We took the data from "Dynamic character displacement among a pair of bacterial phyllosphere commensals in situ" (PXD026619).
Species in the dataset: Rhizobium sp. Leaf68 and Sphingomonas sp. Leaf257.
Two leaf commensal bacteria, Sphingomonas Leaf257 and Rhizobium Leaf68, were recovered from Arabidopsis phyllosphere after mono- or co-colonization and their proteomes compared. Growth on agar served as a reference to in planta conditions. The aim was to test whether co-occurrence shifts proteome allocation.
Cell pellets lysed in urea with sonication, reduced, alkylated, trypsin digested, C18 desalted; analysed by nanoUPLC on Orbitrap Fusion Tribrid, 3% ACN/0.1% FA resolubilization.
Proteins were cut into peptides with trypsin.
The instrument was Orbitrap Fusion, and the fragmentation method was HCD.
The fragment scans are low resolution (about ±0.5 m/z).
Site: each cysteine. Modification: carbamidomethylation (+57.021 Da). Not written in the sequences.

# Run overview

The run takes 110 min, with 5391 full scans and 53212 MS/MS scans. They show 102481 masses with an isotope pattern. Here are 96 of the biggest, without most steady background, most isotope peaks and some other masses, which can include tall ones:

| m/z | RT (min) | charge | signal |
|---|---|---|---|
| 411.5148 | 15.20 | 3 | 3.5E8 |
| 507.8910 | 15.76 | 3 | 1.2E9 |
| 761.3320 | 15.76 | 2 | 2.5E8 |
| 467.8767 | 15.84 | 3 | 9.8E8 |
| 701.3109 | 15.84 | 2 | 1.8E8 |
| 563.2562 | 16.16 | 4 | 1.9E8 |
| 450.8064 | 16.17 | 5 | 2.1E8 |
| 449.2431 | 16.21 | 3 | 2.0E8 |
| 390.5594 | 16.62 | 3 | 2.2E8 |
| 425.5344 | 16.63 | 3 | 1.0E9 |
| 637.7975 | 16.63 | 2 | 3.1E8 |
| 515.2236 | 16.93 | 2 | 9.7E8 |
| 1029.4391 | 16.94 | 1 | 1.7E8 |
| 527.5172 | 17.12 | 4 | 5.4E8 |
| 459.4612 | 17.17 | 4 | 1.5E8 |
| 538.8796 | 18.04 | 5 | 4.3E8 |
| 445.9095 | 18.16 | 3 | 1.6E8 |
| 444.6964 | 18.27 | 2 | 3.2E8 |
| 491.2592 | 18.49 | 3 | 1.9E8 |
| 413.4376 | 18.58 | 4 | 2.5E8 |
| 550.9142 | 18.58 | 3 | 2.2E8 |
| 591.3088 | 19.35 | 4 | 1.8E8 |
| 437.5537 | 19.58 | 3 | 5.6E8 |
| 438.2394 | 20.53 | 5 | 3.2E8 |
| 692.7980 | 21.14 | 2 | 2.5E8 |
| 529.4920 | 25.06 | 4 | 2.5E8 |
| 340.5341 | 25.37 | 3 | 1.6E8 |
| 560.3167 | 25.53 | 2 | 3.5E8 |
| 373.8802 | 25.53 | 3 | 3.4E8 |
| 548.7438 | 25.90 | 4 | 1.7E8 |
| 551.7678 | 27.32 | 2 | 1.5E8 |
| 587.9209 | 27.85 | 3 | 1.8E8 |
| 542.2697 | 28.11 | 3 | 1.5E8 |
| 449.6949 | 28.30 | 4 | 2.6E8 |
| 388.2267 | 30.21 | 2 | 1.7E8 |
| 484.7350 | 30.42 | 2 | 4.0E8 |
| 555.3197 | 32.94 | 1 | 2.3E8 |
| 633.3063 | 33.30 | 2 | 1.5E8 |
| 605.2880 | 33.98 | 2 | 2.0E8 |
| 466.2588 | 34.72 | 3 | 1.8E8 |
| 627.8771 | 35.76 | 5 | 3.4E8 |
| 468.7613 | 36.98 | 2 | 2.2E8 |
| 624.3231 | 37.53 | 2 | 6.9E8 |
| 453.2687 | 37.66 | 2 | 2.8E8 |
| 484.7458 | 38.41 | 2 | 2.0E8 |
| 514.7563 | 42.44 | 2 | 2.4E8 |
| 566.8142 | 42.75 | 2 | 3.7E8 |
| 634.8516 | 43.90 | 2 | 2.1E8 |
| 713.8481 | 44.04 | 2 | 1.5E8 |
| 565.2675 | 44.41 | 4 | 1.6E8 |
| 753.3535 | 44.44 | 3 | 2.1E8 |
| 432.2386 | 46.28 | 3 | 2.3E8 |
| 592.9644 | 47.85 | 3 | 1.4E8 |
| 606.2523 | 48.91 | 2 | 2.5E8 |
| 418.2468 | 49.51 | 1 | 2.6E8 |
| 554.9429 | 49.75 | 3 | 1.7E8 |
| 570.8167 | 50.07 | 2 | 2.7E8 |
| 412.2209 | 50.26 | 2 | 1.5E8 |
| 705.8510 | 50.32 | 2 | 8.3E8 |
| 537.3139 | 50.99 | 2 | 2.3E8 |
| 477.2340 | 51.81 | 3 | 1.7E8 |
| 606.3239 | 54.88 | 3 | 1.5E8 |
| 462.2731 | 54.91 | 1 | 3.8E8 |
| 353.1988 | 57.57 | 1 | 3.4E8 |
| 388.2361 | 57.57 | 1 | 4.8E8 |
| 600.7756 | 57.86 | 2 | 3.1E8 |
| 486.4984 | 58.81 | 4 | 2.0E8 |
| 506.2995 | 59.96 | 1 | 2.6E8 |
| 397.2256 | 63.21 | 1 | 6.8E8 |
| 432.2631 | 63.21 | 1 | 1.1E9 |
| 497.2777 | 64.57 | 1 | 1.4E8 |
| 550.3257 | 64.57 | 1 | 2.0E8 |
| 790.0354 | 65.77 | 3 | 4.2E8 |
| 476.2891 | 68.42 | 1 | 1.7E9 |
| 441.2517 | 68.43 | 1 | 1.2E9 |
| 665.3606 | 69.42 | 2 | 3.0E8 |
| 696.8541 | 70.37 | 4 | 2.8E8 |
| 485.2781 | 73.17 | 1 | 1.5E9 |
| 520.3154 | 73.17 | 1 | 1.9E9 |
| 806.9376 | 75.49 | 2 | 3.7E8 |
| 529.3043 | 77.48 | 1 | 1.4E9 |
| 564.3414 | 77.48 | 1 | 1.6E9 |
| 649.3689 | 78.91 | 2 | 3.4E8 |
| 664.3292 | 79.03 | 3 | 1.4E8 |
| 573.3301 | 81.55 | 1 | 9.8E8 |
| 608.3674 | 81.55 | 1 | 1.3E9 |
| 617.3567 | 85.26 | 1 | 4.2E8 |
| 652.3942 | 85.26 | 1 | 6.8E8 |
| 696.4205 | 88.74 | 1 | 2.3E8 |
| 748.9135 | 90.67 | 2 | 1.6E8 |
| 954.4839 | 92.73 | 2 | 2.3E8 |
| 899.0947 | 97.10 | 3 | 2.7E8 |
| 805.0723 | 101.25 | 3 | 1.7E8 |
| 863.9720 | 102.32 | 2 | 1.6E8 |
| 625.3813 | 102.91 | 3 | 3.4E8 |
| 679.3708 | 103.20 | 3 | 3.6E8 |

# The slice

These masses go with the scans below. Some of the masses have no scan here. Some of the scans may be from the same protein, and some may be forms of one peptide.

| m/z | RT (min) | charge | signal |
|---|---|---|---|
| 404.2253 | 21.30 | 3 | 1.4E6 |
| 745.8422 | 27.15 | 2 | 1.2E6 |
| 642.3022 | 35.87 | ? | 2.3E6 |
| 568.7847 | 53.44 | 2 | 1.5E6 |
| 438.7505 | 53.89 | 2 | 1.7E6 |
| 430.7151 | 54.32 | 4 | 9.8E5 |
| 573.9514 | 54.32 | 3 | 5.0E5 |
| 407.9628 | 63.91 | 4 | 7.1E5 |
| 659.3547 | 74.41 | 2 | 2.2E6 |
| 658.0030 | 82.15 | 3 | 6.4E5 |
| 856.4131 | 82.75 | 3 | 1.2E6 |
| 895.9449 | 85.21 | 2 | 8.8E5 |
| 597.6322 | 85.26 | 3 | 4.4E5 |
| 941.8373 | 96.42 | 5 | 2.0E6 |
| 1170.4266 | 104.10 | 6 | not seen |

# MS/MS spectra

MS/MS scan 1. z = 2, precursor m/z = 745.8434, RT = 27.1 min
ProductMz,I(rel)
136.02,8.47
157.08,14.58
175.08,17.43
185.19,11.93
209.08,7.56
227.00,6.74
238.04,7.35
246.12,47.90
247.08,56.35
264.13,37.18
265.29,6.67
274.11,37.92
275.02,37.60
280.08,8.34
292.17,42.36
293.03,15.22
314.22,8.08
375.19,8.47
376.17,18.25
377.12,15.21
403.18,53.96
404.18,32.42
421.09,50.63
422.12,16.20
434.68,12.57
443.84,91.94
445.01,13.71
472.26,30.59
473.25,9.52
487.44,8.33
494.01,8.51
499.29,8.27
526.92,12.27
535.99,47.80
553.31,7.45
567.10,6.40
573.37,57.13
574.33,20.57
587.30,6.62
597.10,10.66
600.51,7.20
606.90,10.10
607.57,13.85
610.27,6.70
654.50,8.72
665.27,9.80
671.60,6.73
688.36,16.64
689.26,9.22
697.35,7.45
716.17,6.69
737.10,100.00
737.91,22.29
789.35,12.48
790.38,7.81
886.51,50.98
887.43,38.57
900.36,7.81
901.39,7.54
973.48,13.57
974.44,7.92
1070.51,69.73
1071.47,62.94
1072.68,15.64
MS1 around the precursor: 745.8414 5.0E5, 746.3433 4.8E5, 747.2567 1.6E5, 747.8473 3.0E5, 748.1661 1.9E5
Ion assignments: 136.02 (imm. Y), 157.08 (y1-H2O), 175.08 (y1), 246.12 (y2), 264.13 (a2), 274.11 (b2-H2O), 292.17 (b2), 375.19 (y3), 403.18 (b3-H2O), 421.09 (b3), 422.12 (b3 iso1), 434.68 (y8-H2O^2+), 443.84 (y8^2+), 472.26 (y4), 473.25 (y4 iso1), 487.44 (y9^2+), 526.92 (y10-H2O^2+), 535.99 (y10^2+), 573.37 (y5), 574.33 (y5 iso1), 587.30 (b5-H2O), 600.51 (y11^2+), 688.36 (y6), 689.26 (y6 iso1), 737.10 (parent-H2O^2+), 789.35 (y7), 790.38 (y7 iso1), 886.51 (y8), 900.36 (b8-H2O), 973.48 (y9), 974.44 (y9 iso1), 1070.51 (y10)
Matches:
1) QYEPSPTDTPEAR (confident)
From: Uncharacterized protein (HKX05_05220, A0A7Y7QYK6, Sphingomonas sanguinis)

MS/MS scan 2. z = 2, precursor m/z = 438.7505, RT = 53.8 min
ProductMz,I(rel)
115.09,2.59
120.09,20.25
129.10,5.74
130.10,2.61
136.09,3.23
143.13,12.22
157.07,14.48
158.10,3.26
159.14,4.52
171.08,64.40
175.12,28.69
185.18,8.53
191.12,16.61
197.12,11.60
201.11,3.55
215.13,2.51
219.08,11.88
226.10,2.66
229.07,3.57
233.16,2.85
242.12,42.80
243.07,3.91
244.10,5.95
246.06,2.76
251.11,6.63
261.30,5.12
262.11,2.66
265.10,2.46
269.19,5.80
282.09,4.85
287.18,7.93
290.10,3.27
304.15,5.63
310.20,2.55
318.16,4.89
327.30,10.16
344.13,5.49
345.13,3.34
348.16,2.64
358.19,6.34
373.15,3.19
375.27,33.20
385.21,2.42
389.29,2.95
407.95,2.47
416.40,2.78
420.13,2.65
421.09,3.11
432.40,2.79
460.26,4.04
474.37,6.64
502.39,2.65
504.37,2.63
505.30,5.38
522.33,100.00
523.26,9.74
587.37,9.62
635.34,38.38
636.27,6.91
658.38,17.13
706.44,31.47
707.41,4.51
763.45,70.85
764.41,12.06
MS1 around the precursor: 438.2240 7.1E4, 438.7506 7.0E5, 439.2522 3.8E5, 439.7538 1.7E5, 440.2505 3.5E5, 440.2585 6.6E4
Ion assignments: 120.09 (imm. F), 143.13 (a2), 157.07 (y1-H2O), 171.08 (b2), 175.12 (y1), 242.12 (b3), 287.18 (y2-NH3), 304.15 (y2), 327.30 (a4), 358.19 (y3-NH3), 375.27 (y3), 474.37 (a5), 502.39 (b5), 504.37 (y4-H2O), 505.30 (y4-NH3), 522.33 (y4), 523.26 (y4 iso1), 635.34 (y5), 636.27 (y5 iso1), 706.44 (y6), 707.41 (y6 iso1), 763.45 (y7), 764.41 (y7 iso1)
Matches:
1) LGALFAER (confident)
From: Aminotransferase class III-fold pyridoxal phosphate-dependent enzyme (N4G62_08160, A0ABU5LPZ2, Sphingomonas sanguinis)

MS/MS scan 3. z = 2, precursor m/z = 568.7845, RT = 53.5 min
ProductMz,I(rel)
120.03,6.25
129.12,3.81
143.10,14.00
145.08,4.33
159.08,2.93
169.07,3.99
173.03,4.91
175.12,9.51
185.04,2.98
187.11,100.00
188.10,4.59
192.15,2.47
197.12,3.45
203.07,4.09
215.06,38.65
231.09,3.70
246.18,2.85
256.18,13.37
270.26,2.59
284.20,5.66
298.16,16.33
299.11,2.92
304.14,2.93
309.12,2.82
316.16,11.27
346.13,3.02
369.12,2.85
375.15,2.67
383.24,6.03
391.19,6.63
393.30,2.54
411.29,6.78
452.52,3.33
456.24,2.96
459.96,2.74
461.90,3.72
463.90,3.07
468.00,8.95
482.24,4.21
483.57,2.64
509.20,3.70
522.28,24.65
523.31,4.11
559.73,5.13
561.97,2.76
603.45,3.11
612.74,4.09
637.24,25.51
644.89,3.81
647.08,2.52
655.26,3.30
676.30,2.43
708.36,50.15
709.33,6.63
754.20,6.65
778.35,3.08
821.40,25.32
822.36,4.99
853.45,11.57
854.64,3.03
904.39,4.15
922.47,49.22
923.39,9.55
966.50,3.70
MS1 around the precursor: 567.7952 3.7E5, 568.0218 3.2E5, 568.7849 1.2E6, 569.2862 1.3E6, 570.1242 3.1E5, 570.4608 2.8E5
Ion assignments: 175.12 (y1), 187.11 (a2), 197.12 (b2-H2O), 215.06 (b2), 298.16 (b3-H2O), 304.14 (y2), 316.16 (b3), 391.19 (y3), 482.24 (b5-H2O), 522.28 (y4), 523.31 (y4 iso1), 637.24 (y5), 708.36 (y6), 709.33 (y6 iso1), 821.40 (y7), 822.36 (y7 iso1), 904.39 (y8-H2O), 922.47 (y8), 923.39 (y8 iso1)
Matches:
1) TLTLADMSER (confident)
From: Aminotransferase class III-fold pyridoxal phosphate-dependent enzyme (N4G62_08160, A0ABU5LPZ2, Sphingomonas sanguinis)

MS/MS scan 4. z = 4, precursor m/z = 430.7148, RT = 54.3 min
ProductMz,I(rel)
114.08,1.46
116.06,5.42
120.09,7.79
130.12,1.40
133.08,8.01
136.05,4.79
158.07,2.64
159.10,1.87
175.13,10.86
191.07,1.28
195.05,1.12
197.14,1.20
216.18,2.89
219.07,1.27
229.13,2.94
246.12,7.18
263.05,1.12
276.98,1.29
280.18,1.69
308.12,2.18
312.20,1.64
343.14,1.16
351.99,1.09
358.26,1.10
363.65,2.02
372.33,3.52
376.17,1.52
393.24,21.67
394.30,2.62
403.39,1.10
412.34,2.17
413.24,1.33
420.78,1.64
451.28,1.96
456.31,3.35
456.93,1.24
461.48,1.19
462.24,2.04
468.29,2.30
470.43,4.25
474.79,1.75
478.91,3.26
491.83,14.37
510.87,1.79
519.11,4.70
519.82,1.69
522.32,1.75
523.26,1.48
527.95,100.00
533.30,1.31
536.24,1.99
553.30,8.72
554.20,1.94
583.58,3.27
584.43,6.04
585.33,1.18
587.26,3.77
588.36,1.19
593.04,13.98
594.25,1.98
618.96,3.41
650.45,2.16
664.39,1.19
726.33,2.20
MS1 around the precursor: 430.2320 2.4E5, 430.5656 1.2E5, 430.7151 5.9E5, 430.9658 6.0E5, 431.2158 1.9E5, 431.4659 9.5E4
Ion assignments: 120.09 (imm. F), 158.07 (y1-NH3), 175.13 (y1), 229.13 (y2-NH3), 246.12 (y2), 372.33 (b5^2+), 393.24 (y3), 394.30 (y3 iso1), 470.43 (b7^2+), 527.95 (b8^2+), 553.30 (y4), 554.20 (y4 iso1), 584.43 (b9^2+), 587.26 (b4), 588.36 (b4 iso1), 726.33 (b5-NH3)
Matches:
1) WREDRPVDICFAR (confident)
From: Aminotransferase class III-fold pyridoxal phosphate-dependent enzyme (N4G62_08160, A0ABU5LPZ2, Sphingomonas sanguinis)

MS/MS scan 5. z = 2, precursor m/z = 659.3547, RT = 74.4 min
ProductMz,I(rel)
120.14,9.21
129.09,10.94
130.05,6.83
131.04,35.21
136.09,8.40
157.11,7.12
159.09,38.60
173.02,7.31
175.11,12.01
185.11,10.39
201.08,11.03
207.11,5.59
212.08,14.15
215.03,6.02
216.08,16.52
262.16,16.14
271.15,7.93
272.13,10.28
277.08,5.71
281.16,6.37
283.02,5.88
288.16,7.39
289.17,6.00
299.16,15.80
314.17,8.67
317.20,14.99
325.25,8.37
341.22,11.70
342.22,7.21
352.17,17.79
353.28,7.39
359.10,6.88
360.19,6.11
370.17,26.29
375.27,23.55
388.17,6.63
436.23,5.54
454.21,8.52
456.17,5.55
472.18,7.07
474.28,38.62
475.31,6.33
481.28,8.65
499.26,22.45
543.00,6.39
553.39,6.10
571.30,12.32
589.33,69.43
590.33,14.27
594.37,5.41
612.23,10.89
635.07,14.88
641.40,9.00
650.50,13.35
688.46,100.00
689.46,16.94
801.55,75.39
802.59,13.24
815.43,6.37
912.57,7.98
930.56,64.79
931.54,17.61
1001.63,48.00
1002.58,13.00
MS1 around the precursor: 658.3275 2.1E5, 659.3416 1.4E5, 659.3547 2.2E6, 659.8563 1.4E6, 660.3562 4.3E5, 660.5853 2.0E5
Ion assignments: 131.04 (a2), 157.11 (y1-H2O), 159.09 (b2), 175.11 (y1), 216.08 (b3), 262.16 (y2), 299.16 (b4-H2O), 317.20 (b4), 370.17 (b5-H2O), 375.27 (y3), 388.17 (b5), 474.28 (y4), 475.31 (y4 iso1), 499.26 (b6-H2O), 571.30 (y5-H2O or y11-H2O^2+), 589.33 (y5), 590.33 (y5 iso1), 612.23 (b7-H2O), 650.50 (parent-H2O^2+), 688.46 (y6), 689.46 (y6 iso1), 801.55 (y7), 802.59 (y7 iso1), 912.57 (y8-H2O), 930.56 (y8), 931.54 (y8 iso1), 1001.63 (y9), 1002.58 (y9 iso1)
Matches:
1) SAGTAELVDVLSR (confident)
From: Uncharacterized protein (HKX05_05220, A0A7Y7QYK6, Sphingomonas sanguinis)

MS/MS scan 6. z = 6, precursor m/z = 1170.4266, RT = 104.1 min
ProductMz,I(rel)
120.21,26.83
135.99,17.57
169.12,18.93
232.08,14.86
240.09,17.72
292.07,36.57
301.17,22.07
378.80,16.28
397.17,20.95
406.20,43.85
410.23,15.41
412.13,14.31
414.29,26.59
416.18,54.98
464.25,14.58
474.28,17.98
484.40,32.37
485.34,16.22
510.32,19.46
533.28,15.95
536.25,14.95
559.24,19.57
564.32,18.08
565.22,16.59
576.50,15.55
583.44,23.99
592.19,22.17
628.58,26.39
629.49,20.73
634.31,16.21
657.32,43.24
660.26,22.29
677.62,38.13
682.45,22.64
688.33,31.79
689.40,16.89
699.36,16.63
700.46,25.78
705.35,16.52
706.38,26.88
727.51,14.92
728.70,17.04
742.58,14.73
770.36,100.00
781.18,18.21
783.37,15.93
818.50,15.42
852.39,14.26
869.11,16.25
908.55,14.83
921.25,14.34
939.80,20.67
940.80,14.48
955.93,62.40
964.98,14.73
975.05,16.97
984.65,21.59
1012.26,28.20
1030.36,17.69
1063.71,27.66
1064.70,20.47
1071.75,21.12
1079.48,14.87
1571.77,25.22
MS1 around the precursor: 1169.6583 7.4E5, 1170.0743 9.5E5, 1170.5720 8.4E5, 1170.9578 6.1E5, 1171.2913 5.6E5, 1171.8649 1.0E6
Ion assignments: -
Matches: unidentified

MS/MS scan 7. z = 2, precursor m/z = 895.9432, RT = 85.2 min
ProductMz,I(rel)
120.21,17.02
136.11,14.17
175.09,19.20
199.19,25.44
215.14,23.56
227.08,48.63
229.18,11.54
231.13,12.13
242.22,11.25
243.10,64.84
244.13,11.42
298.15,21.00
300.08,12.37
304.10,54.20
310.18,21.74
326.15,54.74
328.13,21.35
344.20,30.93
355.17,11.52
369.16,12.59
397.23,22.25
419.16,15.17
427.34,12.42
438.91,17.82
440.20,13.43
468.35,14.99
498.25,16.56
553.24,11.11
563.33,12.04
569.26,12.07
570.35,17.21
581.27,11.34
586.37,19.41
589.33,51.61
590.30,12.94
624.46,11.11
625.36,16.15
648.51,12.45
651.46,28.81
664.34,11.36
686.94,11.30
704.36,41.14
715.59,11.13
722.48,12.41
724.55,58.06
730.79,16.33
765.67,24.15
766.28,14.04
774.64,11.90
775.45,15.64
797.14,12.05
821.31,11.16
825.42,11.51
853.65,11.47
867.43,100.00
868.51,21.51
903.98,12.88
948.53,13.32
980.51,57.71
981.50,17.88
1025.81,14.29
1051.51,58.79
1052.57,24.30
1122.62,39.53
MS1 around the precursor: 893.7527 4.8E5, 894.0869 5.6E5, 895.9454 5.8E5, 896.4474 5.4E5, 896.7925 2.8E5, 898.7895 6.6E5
Ion assignments: 136.11 (imm. Y), 175.09 (y1), 215.14 (a2), 243.10 (b2), 304.10 (y2), 326.15 (b3-H2O), 344.20 (b3), 419.16 (y3), 570.35 (b5), 589.33 (y5), 590.30 (y5 iso1), 704.36 (y6), 722.48 (b7-H2O), 724.55 (y13^2+), 867.43 (y7), 868.51 (y7 iso1), 980.51 (y8), 981.50 (y8 iso1), 1051.51 (y9), 1052.57 (y9 iso1), 1122.62 (y10)
Matches:
1) LETPEVAALYDGLDER (confident)
From: a variant or close relative of Aminotransferase class III-fold pyridoxal phosphate-dependent enzyme (N4G62_08160, A0ABU5LPZ2, Sphingomonas sanguinis)

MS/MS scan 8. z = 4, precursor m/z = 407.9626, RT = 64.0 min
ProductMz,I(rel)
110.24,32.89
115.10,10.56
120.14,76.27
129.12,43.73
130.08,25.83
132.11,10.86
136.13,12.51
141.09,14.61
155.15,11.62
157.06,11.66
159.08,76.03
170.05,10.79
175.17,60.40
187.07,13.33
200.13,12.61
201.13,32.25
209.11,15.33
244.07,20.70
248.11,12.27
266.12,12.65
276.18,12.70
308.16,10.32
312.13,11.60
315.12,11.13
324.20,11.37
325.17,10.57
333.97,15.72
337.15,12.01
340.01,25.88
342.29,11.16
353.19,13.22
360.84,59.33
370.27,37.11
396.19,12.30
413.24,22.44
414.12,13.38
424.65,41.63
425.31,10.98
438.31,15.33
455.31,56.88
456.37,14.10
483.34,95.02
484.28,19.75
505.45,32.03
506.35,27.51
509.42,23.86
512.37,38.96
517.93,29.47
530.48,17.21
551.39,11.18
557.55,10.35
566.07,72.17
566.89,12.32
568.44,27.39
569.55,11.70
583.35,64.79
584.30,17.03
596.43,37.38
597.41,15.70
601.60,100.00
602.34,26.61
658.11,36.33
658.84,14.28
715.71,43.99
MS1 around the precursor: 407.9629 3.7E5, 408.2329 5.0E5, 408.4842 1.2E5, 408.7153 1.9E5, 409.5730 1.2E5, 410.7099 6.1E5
Ion assignments: 110.24 (imm. H), 129.12 (b2), 136.13 (imm. Y), 159.08 (imm. W), 175.17 (y1), 200.13 (b3), 312.13 (y2), 315.12 (b4), 425.31 (y3), 530.48 (y7^2+), 566.07 (y8^2+), 601.60 (y9^2+), 658.11 (y10^2+), 715.71 (y11^2+)
Matches:
1) AGADLAAYREWLHR (confident)
From: a variant or close relative of Aminotransferase class III-fold pyridoxal phosphate-dependent enzyme (N4G62_08160, A0ABU5LPZ2, Sphingomonas sanguinis)

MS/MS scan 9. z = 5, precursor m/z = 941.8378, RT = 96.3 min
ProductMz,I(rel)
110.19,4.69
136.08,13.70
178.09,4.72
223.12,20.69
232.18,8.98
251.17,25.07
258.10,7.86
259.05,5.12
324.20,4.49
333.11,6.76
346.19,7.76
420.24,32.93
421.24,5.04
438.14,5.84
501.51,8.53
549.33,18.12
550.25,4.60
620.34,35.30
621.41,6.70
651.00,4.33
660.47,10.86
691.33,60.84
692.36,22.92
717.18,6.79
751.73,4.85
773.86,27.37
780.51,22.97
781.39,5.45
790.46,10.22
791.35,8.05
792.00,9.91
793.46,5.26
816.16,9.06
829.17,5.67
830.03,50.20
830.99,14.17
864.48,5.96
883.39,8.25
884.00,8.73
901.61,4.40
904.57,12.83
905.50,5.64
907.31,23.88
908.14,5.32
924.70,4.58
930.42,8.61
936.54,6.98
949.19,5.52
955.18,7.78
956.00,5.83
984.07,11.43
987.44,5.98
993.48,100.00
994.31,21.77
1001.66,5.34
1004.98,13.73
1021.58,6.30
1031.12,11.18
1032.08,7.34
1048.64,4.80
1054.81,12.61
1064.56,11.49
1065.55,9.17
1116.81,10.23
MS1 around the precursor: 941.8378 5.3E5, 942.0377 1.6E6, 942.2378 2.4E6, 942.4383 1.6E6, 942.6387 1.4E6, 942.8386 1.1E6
Ion assignments: -
Matches: no reliable match

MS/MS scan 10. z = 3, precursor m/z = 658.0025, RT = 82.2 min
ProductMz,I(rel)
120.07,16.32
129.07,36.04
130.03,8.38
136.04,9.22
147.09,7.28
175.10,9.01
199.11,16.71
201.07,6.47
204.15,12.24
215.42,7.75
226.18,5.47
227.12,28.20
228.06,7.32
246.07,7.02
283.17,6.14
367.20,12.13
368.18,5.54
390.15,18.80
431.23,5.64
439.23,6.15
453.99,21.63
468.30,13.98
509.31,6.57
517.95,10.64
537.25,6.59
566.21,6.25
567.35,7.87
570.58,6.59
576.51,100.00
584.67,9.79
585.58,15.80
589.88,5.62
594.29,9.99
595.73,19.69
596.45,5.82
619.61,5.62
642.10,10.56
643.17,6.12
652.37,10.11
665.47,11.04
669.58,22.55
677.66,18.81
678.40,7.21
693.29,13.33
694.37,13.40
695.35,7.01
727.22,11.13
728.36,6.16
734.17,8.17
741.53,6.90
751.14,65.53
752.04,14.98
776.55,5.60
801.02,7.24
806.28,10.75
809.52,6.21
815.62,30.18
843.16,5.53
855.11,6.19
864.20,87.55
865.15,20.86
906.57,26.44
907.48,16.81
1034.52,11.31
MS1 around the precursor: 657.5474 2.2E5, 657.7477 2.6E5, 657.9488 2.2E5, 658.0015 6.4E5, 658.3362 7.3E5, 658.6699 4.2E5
Ion assignments: 120.07 (imm. F), 129.07 (y1-H2O), 136.04 (imm. Y), 147.09 (y1), 204.15 (y2), 246.07 (b3), 367.20 (y3), 453.99 (y8^2+), 468.30 (y4), 517.95 (y9^2+), 567.35 (y10^2+), 576.51 (y15^3+), 595.73 (y11^2+), 652.37 (parent-H2O^3+), 669.58 (y12^2+), 694.37 (y6), 695.35 (y6 iso1), 751.14 (y13^2+), 809.52 (y7), 815.62 (y14^2+), 855.11 (y15-H2O^2+), 864.20 (y15^2+), 906.57 (y8), 907.48 (y8 iso1), 1034.52 (y9)
Matches:
1) GGMPEYFGVKPDLITYGK (confident)
From: Aminotransferase class III-fold pyridoxal phosphate-dependent enzyme (N4G62_08160, A0ABU5LPZ2, Sphingomonas sanguinis)

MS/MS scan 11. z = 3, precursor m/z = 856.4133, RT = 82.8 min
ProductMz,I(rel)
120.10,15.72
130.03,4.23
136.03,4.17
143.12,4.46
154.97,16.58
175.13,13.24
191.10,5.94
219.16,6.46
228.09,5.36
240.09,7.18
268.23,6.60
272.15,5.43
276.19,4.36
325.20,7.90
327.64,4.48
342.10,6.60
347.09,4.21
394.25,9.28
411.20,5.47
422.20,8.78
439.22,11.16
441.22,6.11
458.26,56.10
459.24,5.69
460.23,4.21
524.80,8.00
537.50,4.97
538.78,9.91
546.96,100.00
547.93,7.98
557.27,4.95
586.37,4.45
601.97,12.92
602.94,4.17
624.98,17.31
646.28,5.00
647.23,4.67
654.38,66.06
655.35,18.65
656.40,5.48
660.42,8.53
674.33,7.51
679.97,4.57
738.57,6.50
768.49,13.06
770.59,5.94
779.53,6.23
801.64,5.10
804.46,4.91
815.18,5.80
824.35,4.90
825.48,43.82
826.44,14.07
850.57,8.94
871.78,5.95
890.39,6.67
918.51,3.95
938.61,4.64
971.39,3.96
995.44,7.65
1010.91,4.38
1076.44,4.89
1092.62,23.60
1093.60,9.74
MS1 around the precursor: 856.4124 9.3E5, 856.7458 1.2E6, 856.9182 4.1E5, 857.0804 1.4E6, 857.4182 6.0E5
Ion assignments: 120.10 (imm. F), 136.03 (imm. Y), 175.13 (y1), 191.10 (a2), 219.16 (b2), 272.15 (y2-H2O), 276.19 (b3), 441.22 (y4-NH3), 458.26 (y4), 459.24 (y4 iso1), 538.78 (b9^2+), 546.96 (y11^2+), 557.27 (y5), 601.97 (y12-H2O^2+), 624.98 (b11^2+), 654.38 (y6), 655.35 (y6 iso1), 660.42 (y13^2+), 674.33 (b12^2+), 768.49 (y7), 825.48 (y8), 826.44 (y8 iso1), 850.57 (parent-H2O^3+), 890.39 (b8), 938.61 (y9), 1076.44 (b9), 1092.62 (y11), 1093.60 (y11 iso1)
Matches:
1) FAGAYHGWWGDVQPGIGNPVPADR (confident)
From: Aminotransferase class III-fold pyridoxal phosphate-dependent enzyme (N4G62_08160, A0ABU5LPZ2, Sphingomonas sanguinis)

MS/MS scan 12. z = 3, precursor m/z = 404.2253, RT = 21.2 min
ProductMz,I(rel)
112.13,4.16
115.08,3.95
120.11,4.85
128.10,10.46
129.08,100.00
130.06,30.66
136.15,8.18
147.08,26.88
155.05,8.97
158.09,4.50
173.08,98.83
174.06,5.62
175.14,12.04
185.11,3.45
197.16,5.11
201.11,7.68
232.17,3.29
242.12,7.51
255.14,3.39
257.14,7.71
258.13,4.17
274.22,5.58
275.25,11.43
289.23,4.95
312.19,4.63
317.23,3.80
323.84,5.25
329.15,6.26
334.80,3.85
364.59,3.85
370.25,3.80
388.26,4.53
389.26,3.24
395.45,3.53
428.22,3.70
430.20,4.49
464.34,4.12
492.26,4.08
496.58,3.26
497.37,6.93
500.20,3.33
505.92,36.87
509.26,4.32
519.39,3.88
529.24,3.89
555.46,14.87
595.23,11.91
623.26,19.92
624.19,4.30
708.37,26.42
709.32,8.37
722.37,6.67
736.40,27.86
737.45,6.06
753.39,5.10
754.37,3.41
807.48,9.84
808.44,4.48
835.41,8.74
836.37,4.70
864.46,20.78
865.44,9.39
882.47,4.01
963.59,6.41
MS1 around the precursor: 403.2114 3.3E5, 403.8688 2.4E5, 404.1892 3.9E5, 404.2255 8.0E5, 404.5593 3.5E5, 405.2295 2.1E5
Ion assignments: -
Matches: unidentified

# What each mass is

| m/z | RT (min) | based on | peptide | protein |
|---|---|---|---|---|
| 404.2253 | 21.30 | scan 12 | not assigned | - |
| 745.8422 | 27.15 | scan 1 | QYEPSPTDTPEAR | Uncharacterized protein (A0A7Y7QYK6) |
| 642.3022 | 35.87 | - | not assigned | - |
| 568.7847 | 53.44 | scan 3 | TLTLADMSER | Aminotransferase class III-fold pyridoxal phosphate-dependent enzyme (A0ABU5LPZ2) |
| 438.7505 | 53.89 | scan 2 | LGALFAER | Aminotransferase class III-fold pyridoxal phosphate-dependent enzyme (A0ABU5LPZ2) |
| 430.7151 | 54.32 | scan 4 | WREDRPVDICFAR | Aminotransferase class III-fold pyridoxal phosphate-dependent enzyme (A0ABU5LPZ2) |
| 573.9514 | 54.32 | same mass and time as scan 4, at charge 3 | WREDRPVDICFAR | Aminotransferase class III-fold pyridoxal phosphate-dependent enzyme (A0ABU5LPZ2) |
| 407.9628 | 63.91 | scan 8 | AGADLAAYREWLHR | a variant or close relative of Aminotransferase class III-fold pyridoxal phosphate-dependent enzyme (A0ABU5LPZ2) |
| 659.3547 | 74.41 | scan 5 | SAGTAELVDVLSR | Uncharacterized protein (A0A7Y7QYK6) |
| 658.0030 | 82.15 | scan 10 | GGMPEYFGVKPDLITYGK | Aminotransferase class III-fold pyridoxal phosphate-dependent enzyme (A0ABU5LPZ2) |
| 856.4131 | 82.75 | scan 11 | FAGAYHGWWGDVQPGIGNPVPADR | Aminotransferase class III-fold pyridoxal phosphate-dependent enzyme (A0ABU5LPZ2) |
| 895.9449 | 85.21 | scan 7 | LETPEVAALYDGLDER | a variant or close relative of Aminotransferase class III-fold pyridoxal phosphate-dependent enzyme (A0ABU5LPZ2) |
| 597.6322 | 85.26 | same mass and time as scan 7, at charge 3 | LETPEVAALYDGLDER | a variant or close relative of Aminotransferase class III-fold pyridoxal phosphate-dependent enzyme (A0ABU5LPZ2) |
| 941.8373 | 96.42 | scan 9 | not assigned | - |
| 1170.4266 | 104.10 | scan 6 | not assigned | - |

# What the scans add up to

- Scans 1 and 5: 2 peptides of Uncharacterized protein (HKX05_05220, A0A7Y7QYK6, Sphingomonas sanguinis). These scans cover residues 138-163 of its 295 residues.
- Scans 2, 3, 4, 7, 8, 10 and 11: 7 peptides of Aminotransferase class III-fold pyridoxal phosphate-dependent enzyme (N4G62_08160, A0ABU5LPZ2, Sphingomonas sanguinis) or of its close relatives.